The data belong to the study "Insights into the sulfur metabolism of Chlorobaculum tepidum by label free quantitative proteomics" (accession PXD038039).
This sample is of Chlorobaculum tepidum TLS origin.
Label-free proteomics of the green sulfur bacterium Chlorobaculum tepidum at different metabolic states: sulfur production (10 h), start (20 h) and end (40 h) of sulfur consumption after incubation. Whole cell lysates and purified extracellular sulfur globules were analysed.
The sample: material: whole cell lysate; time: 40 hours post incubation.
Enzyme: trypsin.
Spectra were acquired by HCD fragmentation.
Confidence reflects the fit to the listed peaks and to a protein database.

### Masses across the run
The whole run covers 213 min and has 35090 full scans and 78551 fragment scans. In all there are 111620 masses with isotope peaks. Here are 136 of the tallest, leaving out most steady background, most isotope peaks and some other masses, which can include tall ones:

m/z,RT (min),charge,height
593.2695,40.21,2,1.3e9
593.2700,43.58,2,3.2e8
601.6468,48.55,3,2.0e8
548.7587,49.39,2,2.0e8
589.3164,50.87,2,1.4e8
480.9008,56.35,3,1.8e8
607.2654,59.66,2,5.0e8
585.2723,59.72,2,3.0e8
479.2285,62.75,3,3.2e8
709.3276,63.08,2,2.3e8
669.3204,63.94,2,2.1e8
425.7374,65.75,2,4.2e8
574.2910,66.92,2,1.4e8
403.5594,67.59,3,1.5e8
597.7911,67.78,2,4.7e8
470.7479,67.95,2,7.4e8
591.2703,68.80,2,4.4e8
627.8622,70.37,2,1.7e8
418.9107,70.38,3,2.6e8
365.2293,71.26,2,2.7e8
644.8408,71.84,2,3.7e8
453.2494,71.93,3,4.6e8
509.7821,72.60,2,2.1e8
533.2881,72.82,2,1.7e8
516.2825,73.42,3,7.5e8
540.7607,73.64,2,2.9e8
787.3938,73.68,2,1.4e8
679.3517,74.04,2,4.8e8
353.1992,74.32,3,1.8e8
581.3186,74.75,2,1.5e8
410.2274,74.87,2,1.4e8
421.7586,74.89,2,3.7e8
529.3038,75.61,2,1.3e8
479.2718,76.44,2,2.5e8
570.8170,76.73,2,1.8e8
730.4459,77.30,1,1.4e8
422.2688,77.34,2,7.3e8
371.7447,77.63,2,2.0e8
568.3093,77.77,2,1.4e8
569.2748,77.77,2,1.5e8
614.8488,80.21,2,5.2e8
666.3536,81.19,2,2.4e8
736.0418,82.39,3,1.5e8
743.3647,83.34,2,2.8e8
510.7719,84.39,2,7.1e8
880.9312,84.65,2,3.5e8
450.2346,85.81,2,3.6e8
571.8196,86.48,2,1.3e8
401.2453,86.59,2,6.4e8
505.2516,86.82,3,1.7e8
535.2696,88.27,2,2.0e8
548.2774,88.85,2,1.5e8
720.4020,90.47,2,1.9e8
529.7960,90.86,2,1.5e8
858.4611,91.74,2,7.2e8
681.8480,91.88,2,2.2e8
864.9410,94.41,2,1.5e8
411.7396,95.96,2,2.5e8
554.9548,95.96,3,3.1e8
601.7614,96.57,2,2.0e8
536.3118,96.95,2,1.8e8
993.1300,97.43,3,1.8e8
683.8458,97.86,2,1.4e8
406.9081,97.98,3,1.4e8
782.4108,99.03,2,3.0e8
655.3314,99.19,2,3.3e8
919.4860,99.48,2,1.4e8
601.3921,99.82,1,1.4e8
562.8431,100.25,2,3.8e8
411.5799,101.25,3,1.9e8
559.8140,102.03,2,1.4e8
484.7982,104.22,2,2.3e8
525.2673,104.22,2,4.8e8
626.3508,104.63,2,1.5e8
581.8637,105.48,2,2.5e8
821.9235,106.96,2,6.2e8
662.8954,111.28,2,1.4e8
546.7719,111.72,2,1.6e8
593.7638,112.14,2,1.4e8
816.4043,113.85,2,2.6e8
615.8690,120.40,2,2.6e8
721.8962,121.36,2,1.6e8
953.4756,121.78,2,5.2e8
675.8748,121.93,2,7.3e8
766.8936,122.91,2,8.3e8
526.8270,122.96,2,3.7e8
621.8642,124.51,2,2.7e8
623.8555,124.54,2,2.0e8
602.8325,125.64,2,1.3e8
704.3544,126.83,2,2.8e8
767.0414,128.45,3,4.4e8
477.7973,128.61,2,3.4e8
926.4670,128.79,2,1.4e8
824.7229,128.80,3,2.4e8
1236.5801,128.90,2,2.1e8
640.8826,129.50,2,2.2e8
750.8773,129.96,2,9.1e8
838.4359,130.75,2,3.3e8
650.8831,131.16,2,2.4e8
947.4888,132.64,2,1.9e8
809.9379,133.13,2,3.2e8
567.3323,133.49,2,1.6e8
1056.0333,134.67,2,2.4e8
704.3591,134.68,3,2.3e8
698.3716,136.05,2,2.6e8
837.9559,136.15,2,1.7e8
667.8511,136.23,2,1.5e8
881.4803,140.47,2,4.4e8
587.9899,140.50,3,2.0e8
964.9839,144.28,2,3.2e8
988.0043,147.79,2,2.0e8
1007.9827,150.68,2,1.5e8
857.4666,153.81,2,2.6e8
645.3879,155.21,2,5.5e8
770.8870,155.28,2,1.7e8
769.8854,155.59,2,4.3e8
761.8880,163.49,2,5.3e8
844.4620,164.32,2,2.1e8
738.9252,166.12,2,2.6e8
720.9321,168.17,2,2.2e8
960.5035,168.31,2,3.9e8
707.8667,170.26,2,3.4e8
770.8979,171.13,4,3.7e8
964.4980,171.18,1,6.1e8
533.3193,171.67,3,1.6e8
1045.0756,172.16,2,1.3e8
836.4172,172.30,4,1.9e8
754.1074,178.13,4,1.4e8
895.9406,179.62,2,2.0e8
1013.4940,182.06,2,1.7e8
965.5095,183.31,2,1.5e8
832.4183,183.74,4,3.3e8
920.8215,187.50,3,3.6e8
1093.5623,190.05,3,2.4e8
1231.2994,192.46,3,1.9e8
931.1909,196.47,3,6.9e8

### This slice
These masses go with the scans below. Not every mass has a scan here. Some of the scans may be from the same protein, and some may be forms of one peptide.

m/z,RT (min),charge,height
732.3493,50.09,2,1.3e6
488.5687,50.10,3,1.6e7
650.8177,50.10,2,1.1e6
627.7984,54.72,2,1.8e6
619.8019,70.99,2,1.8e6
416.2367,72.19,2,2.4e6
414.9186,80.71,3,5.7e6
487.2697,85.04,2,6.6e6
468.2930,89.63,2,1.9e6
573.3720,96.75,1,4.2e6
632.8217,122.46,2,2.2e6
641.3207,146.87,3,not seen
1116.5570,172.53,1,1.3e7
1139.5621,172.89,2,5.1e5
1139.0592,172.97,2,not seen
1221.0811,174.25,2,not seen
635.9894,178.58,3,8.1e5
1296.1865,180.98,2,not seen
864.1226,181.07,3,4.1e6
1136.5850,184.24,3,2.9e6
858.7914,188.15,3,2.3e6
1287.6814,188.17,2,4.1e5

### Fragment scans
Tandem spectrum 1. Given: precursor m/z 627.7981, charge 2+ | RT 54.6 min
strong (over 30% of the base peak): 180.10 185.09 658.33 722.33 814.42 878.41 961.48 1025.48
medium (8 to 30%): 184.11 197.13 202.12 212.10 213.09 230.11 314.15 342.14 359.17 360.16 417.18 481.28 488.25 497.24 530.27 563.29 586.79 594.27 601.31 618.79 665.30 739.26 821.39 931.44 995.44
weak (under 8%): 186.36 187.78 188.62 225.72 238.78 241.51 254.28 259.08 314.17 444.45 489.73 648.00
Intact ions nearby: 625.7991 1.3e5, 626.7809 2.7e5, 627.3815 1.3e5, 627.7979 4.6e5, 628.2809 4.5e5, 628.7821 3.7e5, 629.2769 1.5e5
Proposed peptide: QTFGVGAGQM(+15.99)SR
Certainty: very strong
Protein: Bifunctional purine biosynthesis protein PurH (purH, Q8KFK6)
Ions assigned: a2+ at 202.12, b2-H2O+ at 212.10, b2-NH3+ at 213.09, b2+ at 230.11, b3-H2O+ at 359.17, b3-NH3+ at 360.16, b4-NH3+ at 417.18, y5-CH4SO+ at 530.27, y5+ at 594.27, y6-CH4SO+ at 601.31, p-H2O++ at 618.79, y7-CH4SO+ at 658.33, y6+ at 665.30, y7+ at 722.33, y9-CH4SO+ at 814.42, y8+ at 821.39, y9+ at 878.41, y10-CH4SO+ at 961.48, y10+ at 1025.48

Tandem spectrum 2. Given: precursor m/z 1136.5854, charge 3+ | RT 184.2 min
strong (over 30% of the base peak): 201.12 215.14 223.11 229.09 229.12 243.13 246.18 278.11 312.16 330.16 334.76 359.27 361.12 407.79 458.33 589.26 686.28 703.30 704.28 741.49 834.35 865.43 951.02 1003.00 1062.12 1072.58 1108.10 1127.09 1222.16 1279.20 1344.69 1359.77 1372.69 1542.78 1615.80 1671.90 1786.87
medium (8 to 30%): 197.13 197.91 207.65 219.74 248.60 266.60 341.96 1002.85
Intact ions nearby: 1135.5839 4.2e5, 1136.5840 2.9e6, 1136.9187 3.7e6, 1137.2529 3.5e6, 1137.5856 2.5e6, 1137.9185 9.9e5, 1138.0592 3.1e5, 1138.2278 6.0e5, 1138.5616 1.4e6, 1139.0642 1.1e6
Proposed peptide: ELSYNNMLDIAAATGIIEEFRGEEPSVVIVK
Certainty: strong
Protein: Bifunctional purine biosynthesis protein PurH (purH, Q8KFK6)
Ions assigned: LS internal at 201.12, a2+ at 215.14, NN internal at 229.09, LD internal at 229.12, b2+ at 243.13, y2+ at 246.18, YN internal at 278.11, b3-H2O+ at 312.16, b3+ at 330.16, y3+ at 359.27, y4+ at 458.33, b5-H2O+ at 589.26, b6-H2O+ at 703.30, b6-NH3+ at 704.28, y7+ at 741.49, b7-H2O+ at 834.35, y17++ at 951.02, y20++ at 1072.58, y21++ at 1108.10, y23++ at 1222.16, y12+ at 1359.77

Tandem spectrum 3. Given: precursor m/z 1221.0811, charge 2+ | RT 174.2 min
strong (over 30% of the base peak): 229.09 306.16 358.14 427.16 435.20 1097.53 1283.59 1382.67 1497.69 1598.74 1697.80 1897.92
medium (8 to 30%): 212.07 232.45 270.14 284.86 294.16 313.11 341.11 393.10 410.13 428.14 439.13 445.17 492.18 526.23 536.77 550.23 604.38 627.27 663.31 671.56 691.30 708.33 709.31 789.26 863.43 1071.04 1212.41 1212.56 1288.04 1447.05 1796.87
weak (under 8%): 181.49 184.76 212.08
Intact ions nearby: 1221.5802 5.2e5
Proposed peptide: NNESVTVVTDVADYATVLDEMR
Certainty: very strong
Protein: Bifunctional purine biosynthesis protein PurH (purH, Q8KFK6)
Ions assigned: b2-NH3+ at 212.07, b2+ at 229.09, y2+ at 306.16, b3-NH3+ at 341.11, b3+ at 358.14, b4-H2O+ at 427.16, b4-NH3+ at 428.14, y3+ at 435.20, b4+ at 445.17, b5-H2O+ at 526.23, y4+ at 550.23, b6-H2O+ at 627.27, y5+ at 663.31, y7+ at 863.43, y9+ at 1097.53, y10+ at 1212.56, y11+ at 1283.59, y12+ at 1382.67, y13+ at 1497.69, y14+ at 1598.74, y15+ at 1697.80, y16+ at 1796.87, y17+ at 1897.92

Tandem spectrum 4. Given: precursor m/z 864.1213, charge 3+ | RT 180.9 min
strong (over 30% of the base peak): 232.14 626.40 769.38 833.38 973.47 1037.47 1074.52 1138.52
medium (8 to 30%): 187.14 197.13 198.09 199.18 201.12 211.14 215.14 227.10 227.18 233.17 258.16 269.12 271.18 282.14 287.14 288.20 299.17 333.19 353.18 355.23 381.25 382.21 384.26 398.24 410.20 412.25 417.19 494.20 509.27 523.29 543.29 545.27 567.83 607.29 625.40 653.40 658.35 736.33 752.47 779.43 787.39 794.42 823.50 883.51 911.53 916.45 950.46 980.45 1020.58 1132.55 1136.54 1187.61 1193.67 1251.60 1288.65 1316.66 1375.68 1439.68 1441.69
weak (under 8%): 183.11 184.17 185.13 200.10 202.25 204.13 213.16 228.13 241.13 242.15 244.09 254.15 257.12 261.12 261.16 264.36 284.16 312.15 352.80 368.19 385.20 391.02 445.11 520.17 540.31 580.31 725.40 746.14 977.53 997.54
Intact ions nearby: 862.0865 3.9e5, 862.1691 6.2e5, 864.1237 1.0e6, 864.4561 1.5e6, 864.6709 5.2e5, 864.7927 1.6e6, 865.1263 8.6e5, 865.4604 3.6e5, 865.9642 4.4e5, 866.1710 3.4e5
Proposed peptide: LLQGAGIVAQSISTITGFPEIM(+15.99)DGR
Certainty: very strong
Protein: Bifunctional purine biosynthesis protein PurH (purH, Q8KFK6)
Ions assigned: a2+ at 199.18, b2+ at 227.18, y2+ at 232.14, AGI internal at 242.15, QGA internal at 257.12, AQS-H2O internal at 269.12, AQS internal at 287.14, LQG internal at 299.17, b3+ at 355.23, a4+ at 384.26, y7-CH4SO++ at 385.20, b4+ at 412.25, y7++ at 417.19, y4+ at 494.20, b6-NH3+ at 523.29, b6+ at 540.31, y5-CH4SO+ at 543.29, y5+ at 607.29, a7+ at 625.40, b7+ at 653.40, y6+ at 736.33, b8+ at 752.47, y7-CH4SO+ at 769.38, b9+ at 823.50, y7+ at 833.38, y8-CH4SO+ at 916.45, y9-CH4SO+ at 973.47, y8+ at 980.45, b11-H2O+ at 1020.58, y9+ at 1037.47, y10-CH4SO+ at 1074.52, y10+ at 1138.52, y11-CH4SO+ at 1187.61, y11+ at 1251.60, y12-CH4SO+ at 1288.65, y13-CH4SO+ at 1375.68, y13+ at 1439.68

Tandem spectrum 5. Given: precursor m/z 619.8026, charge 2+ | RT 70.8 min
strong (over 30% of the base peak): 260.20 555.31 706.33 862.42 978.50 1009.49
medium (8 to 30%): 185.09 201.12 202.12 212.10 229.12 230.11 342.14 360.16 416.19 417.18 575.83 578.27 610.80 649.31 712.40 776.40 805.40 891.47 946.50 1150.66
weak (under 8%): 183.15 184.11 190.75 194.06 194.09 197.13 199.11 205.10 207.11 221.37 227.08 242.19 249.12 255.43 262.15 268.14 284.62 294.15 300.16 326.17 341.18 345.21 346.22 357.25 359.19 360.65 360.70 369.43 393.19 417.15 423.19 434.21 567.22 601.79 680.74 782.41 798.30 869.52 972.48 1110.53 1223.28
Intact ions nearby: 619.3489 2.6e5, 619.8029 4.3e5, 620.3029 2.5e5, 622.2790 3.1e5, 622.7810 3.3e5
Compared with scan 1, the neutral mass is about 15.99 Da lighter. The peaks in common include scan 1's b2+. Moved by the same mass: that scan's y5+ to 578.27, y6+ to 649.31, y7+ to 706.33, y8+ to 805.40, y9+ to 862.42.
Proposed peptide: QTFGVGAGQMSR
Certainty: very strong
Protein: Bifunctional purine biosynthesis protein PurH (purH, Q8KFK6)
Ions assigned: a2+ at 202.12, FG internal at 205.10, b2-H2O+ at 212.10, b2+ at 230.11, TF internal at 249.12, y2+ at 262.15, b3-NH3+ at 360.16, y3+ at 393.19, b4-H2O+ at 416.19, b4-NH3+ at 417.18, b4+ at 434.21, y5+ at 578.27, p-H2O++ at 610.80, y6+ at 649.31, y7+ at 706.33, y8+ at 805.40, y9+ at 862.42, y10+ at 1009.49, y11+ at 1110.53

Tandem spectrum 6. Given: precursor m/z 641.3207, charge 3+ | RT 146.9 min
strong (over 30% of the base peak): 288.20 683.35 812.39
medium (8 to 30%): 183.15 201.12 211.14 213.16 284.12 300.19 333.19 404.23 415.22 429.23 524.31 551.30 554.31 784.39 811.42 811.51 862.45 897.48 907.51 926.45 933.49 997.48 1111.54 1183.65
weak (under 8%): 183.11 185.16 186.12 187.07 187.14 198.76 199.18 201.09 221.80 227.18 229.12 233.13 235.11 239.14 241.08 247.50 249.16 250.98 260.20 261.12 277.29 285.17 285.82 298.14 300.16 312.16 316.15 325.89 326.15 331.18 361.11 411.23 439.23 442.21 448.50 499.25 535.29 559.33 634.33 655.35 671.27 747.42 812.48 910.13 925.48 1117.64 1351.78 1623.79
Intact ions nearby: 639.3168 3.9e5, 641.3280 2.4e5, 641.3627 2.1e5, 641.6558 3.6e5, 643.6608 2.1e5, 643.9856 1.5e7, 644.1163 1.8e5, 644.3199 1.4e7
Proposed peptide: RQPTAEELADLM(+15.99)FAWK
Certainty: very strong
Protein: Bifunctional purine biosynthesis protein PurH (purH, Q8KFK6)
Ions assigned: b2+ at 285.17, LAD internal at 300.16, y2+ at 333.19, y3+ at 404.23, y8++ at 499.25, y4+ at 551.30, b5+ at 554.31, y5-CH4SO+ at 634.33, a6+ at 655.35, b6+ at 683.35, y6-CH4SO+ at 747.42, a7+ at 784.39, y6+ at 811.42, b7+ at 812.39, y7-CH4SO+ at 862.45, a8+ at 897.48, b8+ at 925.48, y7+ at 926.45, y8-CH4SO+ at 933.49, y8+ at 997.48, b10+ at 1111.54

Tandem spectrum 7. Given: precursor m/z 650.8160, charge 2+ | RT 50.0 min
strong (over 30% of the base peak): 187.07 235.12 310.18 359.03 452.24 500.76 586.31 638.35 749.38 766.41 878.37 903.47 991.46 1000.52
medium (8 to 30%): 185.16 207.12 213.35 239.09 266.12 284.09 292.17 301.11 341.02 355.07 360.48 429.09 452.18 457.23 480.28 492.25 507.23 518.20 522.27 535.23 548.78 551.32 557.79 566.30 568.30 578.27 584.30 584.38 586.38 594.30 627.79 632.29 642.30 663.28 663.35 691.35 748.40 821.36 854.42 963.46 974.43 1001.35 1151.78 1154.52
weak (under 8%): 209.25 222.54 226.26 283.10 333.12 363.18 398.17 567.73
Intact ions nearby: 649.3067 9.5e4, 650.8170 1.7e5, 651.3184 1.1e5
Proposed peptide: GENPHQSAGLYK
Certainty: very strong
Protein: Bifunctional purine biosynthesis protein PurH (purH, Q8KFK6)
Ions assigned: b2+ at 187.07, PH-CO internal at 207.12, PH internal at 235.12, HQ internal at 266.12, b3-H2O+ at 283.10, b3-NH3+ at 284.09, y2-H2O+ at 292.17, b3+ at 301.11, y2+ at 310.18, PHQ internal at 363.18, b4+ at 398.17, y8++ at 452.24, y4+ at 480.28, y9-NH3++ at 492.25, y9++ at 500.76, a5+ at 507.23, b5-NH3+ at 518.20, b5+ at 535.23, y10-H2O++ at 548.78, y5+ at 551.32, y10++ at 557.79, PHQSAG internal at 578.27, y6+ at 638.35, p-NH3++ at 642.30, b6+ at 663.28, y7-H2O+ at 748.40, y7-NH3+ at 749.38, y7+ at 766.41, b8+ at 821.36, b9+ at 878.37, y8+ at 903.47, a10+ at 963.46, b10-NH3+ at 974.43, b10+ at 991.46, y9+ at 1000.52, b11+ at 1154.52

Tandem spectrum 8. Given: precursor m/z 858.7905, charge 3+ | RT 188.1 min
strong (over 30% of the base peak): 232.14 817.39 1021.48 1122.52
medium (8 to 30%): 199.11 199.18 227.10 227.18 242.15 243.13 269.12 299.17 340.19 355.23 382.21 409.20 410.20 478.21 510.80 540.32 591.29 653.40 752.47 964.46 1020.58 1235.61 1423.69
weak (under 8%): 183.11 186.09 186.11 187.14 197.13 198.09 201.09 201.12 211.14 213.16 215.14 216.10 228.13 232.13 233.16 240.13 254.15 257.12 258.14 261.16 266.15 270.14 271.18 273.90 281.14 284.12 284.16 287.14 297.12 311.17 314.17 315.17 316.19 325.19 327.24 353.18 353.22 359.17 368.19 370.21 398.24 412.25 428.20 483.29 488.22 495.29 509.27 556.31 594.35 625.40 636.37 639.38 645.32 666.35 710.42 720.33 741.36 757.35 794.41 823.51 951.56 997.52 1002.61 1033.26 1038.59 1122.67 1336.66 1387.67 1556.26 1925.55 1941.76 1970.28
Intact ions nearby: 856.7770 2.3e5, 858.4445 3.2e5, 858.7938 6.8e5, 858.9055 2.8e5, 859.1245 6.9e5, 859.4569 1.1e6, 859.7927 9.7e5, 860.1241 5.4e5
Against scan 4, this peptide measures about 15.99 Da lighter. The peaks in common include scan 4's b2+, b3+, b4+, b6+, b7+, b8+, b9+ and y2+. Moved by the same mass, divided by the ion's charge: scan 4's y4+ to 478.21, y5+ to 591.29, y6+ to 720.33, y7+ to 817.39, y7++ to 409.20.
Proposed peptide: LLQGAGIVAQSISTITGFPEIMDGR
Certainty: very strong
Protein: Bifunctional purine biosynthesis protein PurH (purH, Q8KFK6)
Ions assigned: SI-H2O internal at 183.11, QG internal at 186.09, TI-CO internal at 187.14, TI-H2O internal at 197.13, QS-H2O internal at 198.09, PE-CO internal at 199.11, a2+ at 199.18, SI internal at 201.12, IV internal at 213.16, TI internal at 215.14, QS internal at 216.10, PE internal at 227.10, b2+ at 227.18, y2+ at 232.14, LQ internal at 242.15, EI internal at 243.13, QGA internal at 257.12, AQS-H2O internal at 269.12, AQS internal at 287.14, LQG internal at 299.17, TIT internal at 316.19, a3+ at 327.24, PEI internal at 340.19, b3+ at 355.23, LQGA internal at 370.21, y7++ at 409.20, b4+ at 412.25, y4+ at 478.21, b5+ at 483.29, b6+ at 540.32, y5+ at 591.29, a7+ at 625.40, b7-NH3+ at 636.37, b7+ at 653.40, y6+ at 720.33, b8+ at 752.47, y7+ at 817.39, b9+ at 823.51, b10+ at 951.56, y8+ at 964.46, b11-H2O+ at 1020.58, y9+ at 1021.48, b11+ at 1038.59, y10+ at 1122.52, y11+ at 1235.61, y12+ at 1336.66, y13+ at 1423.69

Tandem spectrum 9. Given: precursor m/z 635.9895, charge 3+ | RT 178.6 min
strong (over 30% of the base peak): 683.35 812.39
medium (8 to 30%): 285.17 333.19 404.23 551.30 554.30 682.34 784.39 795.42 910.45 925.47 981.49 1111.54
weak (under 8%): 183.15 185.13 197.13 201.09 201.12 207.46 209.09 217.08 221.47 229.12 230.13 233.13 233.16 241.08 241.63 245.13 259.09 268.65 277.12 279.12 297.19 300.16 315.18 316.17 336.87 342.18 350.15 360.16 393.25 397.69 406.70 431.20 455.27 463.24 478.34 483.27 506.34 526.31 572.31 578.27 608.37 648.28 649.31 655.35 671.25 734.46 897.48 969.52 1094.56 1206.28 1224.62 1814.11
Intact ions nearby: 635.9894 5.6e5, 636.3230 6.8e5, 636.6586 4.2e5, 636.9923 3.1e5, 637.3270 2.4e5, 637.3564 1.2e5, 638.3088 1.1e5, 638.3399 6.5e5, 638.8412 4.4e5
Against scan 6, the neutral mass is about 15.99 Da lighter. Recurring here: that scan's b5+, b6+, b7+, b8+, b10+, y2+, y3+ and y4+. Moved by the same mass: scan 6's y6+ to 795.42, y7+ to 910.45, y8+ to 981.49.
Proposed peptide: RQPTAEELADLMFAWK
Certainty: very strong
Protein: Bifunctional purine biosynthesis protein PurH (purH, Q8KFK6)
Ions assigned: LA internal at 185.13, AE internal at 201.09, DL-CO internal at 201.12, DL internal at 229.12, b4-H2O++ at 233.13, EE-H2O internal at 241.08, LM internal at 245.13, EE internal at 259.09, b5-H2O++ at 268.65, MF internal at 279.12, b2+ at 285.17, LAD internal at 300.16, y2-H2O+ at 315.18, y2-NH3+ at 316.17, y2+ at 333.19, b6++ at 342.18, MFA internal at 350.15, DLM internal at 360.16, b7-H2O++ at 397.69, y3+ at 404.23, b7++ at 406.70, ADLM internal at 431.20, a4+ at 455.27, b8++ at 463.24, b4+ at 483.27, a5+ at 526.31, y4+ at 551.30, b5+ at 554.30, a6+ at 655.35, y5+ at 682.34, b6+ at 683.35, a7+ at 784.39, y6+ at 795.42, b7+ at 812.39, a8+ at 897.48, y7+ at 910.45, b8+ at 925.47, y8+ at 981.49, y9+ at 1094.56, b10+ at 1111.54, b11+ at 1224.62

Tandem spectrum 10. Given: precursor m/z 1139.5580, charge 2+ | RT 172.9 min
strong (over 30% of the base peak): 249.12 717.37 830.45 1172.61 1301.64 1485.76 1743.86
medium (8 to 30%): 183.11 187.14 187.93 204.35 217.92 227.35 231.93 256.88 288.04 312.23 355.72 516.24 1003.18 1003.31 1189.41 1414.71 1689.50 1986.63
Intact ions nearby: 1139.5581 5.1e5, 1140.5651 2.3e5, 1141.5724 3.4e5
Proposed peptide: ADVTFEEAIENIDIGGPSMLR at M+1
Certainty: strong
Protein: Bifunctional purine biosynthesis protein PurH (purH, Q8KFK6)
Ions assigned: TF internal at 249.12, b5-H2O+ at 516.24, y7+ at 717.37, y8+ at 830.45, y11+ at 1172.61, y12+ at 1301.64, y13+ at 1414.71, y14+ at 1485.76, y16+ at 1743.86

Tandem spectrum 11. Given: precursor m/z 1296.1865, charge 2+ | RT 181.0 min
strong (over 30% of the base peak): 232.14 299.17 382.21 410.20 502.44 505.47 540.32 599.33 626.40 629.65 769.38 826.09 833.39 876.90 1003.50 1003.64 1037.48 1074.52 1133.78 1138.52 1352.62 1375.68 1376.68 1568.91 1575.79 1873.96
Proposed peptide: LLQGAGIVAQSISTITGFPEIM(+15.99)DGR at M+1
Certainty: weak
Protein: Bifunctional purine biosynthesis protein PurH (purH, Q8KFK6), if the peptide is right
Ions assigned: y2+ at 232.14, LQG internal at 299.17, b6+ at 540.32, y7+ at 833.39, y9+ at 1037.48, y10-CH4SO+ at 1074.52, y10+ at 1138.52, y13-CH4SO+ at 1375.68, y13-CH4SO+ M+1 at 1376.68

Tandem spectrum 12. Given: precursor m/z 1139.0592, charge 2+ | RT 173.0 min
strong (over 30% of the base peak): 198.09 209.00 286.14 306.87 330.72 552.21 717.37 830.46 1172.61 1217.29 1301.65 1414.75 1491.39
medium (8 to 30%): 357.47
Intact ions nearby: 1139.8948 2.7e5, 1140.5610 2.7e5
Proposed peptide: ADVTFEEAIENIDIGGPSMLR
Certainty: strong
Protein: Bifunctional purine biosynthesis protein PurH (purH, Q8KFK6)
Ions assigned: b3+ at 286.14, y7+ at 717.37, y8+ at 830.46, y11+ at 1172.61, y12+ at 1301.65, y13+ at 1414.75

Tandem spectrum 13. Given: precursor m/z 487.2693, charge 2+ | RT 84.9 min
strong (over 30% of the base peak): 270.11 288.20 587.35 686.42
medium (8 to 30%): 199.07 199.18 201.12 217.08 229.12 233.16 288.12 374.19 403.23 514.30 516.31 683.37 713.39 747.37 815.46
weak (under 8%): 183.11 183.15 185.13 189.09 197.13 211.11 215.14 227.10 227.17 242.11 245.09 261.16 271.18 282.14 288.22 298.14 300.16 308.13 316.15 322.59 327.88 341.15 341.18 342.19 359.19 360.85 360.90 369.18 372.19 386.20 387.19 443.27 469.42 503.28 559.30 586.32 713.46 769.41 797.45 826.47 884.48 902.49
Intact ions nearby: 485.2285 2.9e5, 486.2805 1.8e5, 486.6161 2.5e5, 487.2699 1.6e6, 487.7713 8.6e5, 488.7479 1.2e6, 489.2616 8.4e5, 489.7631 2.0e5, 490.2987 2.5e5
Proposed peptide: ASEVALDLR
Certainty: very strong
Protein: Bifunctional purine biosynthesis protein PurH (purH, Q8KFK6)
Ions assigned: AL internal at 185.13, SE-CO internal at 189.09, SE-H2O internal at 199.07, EV-CO internal at 201.12, EV-H2O internal at 211.11, SE internal at 217.08, EV internal at 229.12, b3-H2O+ at 270.11, y2-NH3+ at 271.18, EVA-H2O internal at 282.14, b3+ at 288.12, y2+ at 288.20, SEV-H2O internal at 298.14, EVA internal at 300.16, SEV internal at 316.15, a4+ at 359.19, b4-H2O+ at 369.18, y3-NH3+ at 386.20, b4+ at 387.19, y3+ at 403.23, y4+ at 516.31, y5+ at 587.35, y6+ at 686.42, y7-H2O+ at 797.45, y7+ at 815.46, y8-H2O+ at 884.48, y8+ at 902.49

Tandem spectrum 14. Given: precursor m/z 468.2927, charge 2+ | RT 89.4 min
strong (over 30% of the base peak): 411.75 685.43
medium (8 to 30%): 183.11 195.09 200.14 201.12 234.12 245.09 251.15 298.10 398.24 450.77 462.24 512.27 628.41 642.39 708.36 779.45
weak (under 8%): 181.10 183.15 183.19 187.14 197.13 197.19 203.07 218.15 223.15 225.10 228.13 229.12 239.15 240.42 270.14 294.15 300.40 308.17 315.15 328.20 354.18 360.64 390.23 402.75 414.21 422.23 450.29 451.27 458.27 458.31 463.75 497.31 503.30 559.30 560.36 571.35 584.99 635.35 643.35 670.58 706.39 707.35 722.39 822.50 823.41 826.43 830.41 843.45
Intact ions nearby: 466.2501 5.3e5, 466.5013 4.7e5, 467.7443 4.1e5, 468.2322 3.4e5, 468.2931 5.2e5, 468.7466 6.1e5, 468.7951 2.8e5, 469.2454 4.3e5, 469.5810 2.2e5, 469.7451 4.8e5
Proposed peptide: IHGGLLAVR
Certainty: very strong
Protein: Bifunctional purine biosynthesis protein PurH (purH, Q8KFK6)
Ions assigned: a2+ at 223.15, GGL internal at 228.13, b2+ at 251.15, b3+ at 308.17, y3-NH3+ at 328.20, y8++ at 411.75, y4+ at 458.31, y6+ at 628.41, y7+ at 685.43, y8+ at 822.50

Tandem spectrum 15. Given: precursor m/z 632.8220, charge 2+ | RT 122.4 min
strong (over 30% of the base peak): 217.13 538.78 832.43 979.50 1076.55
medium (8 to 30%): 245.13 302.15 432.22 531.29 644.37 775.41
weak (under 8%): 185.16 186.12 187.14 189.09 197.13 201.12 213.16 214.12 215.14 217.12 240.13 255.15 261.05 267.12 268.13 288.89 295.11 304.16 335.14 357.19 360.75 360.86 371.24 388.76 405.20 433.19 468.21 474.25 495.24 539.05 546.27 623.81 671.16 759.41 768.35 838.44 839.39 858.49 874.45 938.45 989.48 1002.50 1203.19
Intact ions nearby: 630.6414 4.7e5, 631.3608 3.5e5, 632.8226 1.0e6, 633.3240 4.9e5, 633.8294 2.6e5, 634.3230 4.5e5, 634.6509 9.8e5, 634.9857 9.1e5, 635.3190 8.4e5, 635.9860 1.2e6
Proposed peptide: STPFGMLVQER
Certainty: very strong
Protein: Bifunctional purine biosynthesis protein PurH (purH, Q8KFK6)
Ions assigned: LV-CO internal at 185.16, b2+ at 189.09, LV internal at 213.16, PF-CO internal at 217.13, PF internal at 245.13, b3-H2O+ at 268.13, PFG internal at 302.15, y2+ at 304.16, y3+ at 432.22, PFGM internal at 433.19, y4+ at 531.29, y9++ at 538.78, PFGML internal at 546.27, p-H2O++ at 623.81, y5+ at 644.37, y6+ at 775.41, y7+ at 832.43, y8+ at 979.50, y9+ at 1076.55

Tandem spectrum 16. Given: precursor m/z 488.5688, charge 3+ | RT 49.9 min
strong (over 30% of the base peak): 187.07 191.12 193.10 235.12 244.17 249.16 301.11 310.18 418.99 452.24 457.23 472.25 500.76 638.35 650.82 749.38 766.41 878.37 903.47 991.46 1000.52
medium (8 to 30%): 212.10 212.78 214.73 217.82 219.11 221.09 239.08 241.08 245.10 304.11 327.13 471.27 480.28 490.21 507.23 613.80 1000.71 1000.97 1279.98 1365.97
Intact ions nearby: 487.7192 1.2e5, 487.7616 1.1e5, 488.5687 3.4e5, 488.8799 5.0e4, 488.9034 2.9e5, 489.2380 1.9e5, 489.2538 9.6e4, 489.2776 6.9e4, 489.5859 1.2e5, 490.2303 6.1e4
Relative to scan 7, this peptide measures about 163.07 Da heavier. The two peak together, so the shorter may have broken off the longer in the ion source. Shared peaks include scan 7's y2+, y4+, y6+, y7+, y8+, y8++, y9+ and y9++.
Proposed peptide: YGENPHQSAGLYK
Certainty: very strong
Protein: Bifunctional purine biosynthesis protein PurH (purH, Q8KFK6)
Ions assigned: GE internal at 187.07, a2+ at 193.10, NP internal at 212.10, b2+ at 221.09, PH internal at 235.12, GEN internal at 301.11, y2+ at 310.18, y8++ at 452.24, y4+ at 480.28, y9++ at 500.76, y11-NH3++ at 613.80, y6+ at 638.35, y12++ at 650.82, y7-NH3+ at 749.38, y7+ at 766.41, y8+ at 903.47, y9+ at 1000.52

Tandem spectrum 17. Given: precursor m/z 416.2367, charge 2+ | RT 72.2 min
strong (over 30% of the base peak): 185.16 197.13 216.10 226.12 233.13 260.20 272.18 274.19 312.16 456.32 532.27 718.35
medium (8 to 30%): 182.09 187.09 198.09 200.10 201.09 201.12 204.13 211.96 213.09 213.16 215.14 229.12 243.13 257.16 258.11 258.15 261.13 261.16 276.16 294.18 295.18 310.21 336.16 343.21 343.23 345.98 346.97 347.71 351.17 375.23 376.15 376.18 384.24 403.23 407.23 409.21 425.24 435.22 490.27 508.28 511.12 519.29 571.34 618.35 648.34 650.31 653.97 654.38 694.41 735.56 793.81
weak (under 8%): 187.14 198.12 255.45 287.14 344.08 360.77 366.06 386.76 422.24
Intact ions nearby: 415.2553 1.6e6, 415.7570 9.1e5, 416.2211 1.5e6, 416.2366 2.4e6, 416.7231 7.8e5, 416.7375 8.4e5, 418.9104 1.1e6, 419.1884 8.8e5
Proposed peptide: M(+15.99)LDPVIK
Certainty: strong
Protein: Bifunctional purine biosynthesis protein PurH (purH, Q8KFK6)
Ions assigned: b2-CH4SO+ at 197.13, a2+ at 233.13, y2+ at 260.20, b2+ at 261.13, b3-CH4SO+ at 312.16, b3+ at 376.15, p-CH4SO++ at 384.24, p-H2O++ at 407.23, b4-CH4SO+ at 409.21, y4+ at 456.32, b5-CH4SO+ at 508.28, y5+ at 571.34

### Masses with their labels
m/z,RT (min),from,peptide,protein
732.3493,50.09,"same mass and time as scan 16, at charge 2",YGENPHQSAGLYK,purH
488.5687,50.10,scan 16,YGENPHQSAGLYK,purH
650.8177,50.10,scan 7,GENPHQSAGLYK,purH
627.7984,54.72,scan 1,QTFGVGAGQM(+15.99)SR,purH
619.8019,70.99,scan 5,QTFGVGAGQMSR,purH
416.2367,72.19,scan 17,M(+15.99)LDPVIK,purH
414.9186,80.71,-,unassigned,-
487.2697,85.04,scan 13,ASEVALDLR,purH
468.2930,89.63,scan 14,IHGGLLAVR,purH
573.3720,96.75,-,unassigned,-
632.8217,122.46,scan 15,STPFGMLVQER,purH
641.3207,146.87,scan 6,RQPTAEELADLM(+15.99)FAWK,purH
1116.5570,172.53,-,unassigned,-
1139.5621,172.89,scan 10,ADVTFEEAIENIDIGGPSMLR at M+1,purH
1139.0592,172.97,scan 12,ADVTFEEAIENIDIGGPSMLR,purH
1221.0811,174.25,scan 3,NNESVTVVTDVADYATVLDEMR,purH
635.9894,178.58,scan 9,RQPTAEELADLMFAWK,purH
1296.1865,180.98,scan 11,LLQGAGIVAQSISTITGFPEIM(+15.99)DGR at M+1 (uncertain),"purH, if the peptide is right"
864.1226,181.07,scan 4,LLQGAGIVAQSISTITGFPEIM(+15.99)DGR,purH
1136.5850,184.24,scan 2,ELSYNNMLDIAAATGIIEEFRGEEPSVVIVK,purH
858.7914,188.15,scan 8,LLQGAGIVAQSISTITGFPEIMDGR,purH
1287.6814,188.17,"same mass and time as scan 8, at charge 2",LLQGAGIVAQSISTITGFPEIMDGR,purH

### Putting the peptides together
- Scans 1, 2, 3, 4, 5, 6, 7, 8, 9, 10, 12, 13, 14, 15, 16 and 17: 12 peptides of Bifunctional purine biosynthesis protein PurH (purH, Q8KFK6). These scans cover residues 1-7, 42-66, 74-82, 116-136, 141-162, 220-232, 253-283, 375-385, 401-416, 433-444 and 455-463 of its 523 residues. Scan 11 may belong here too.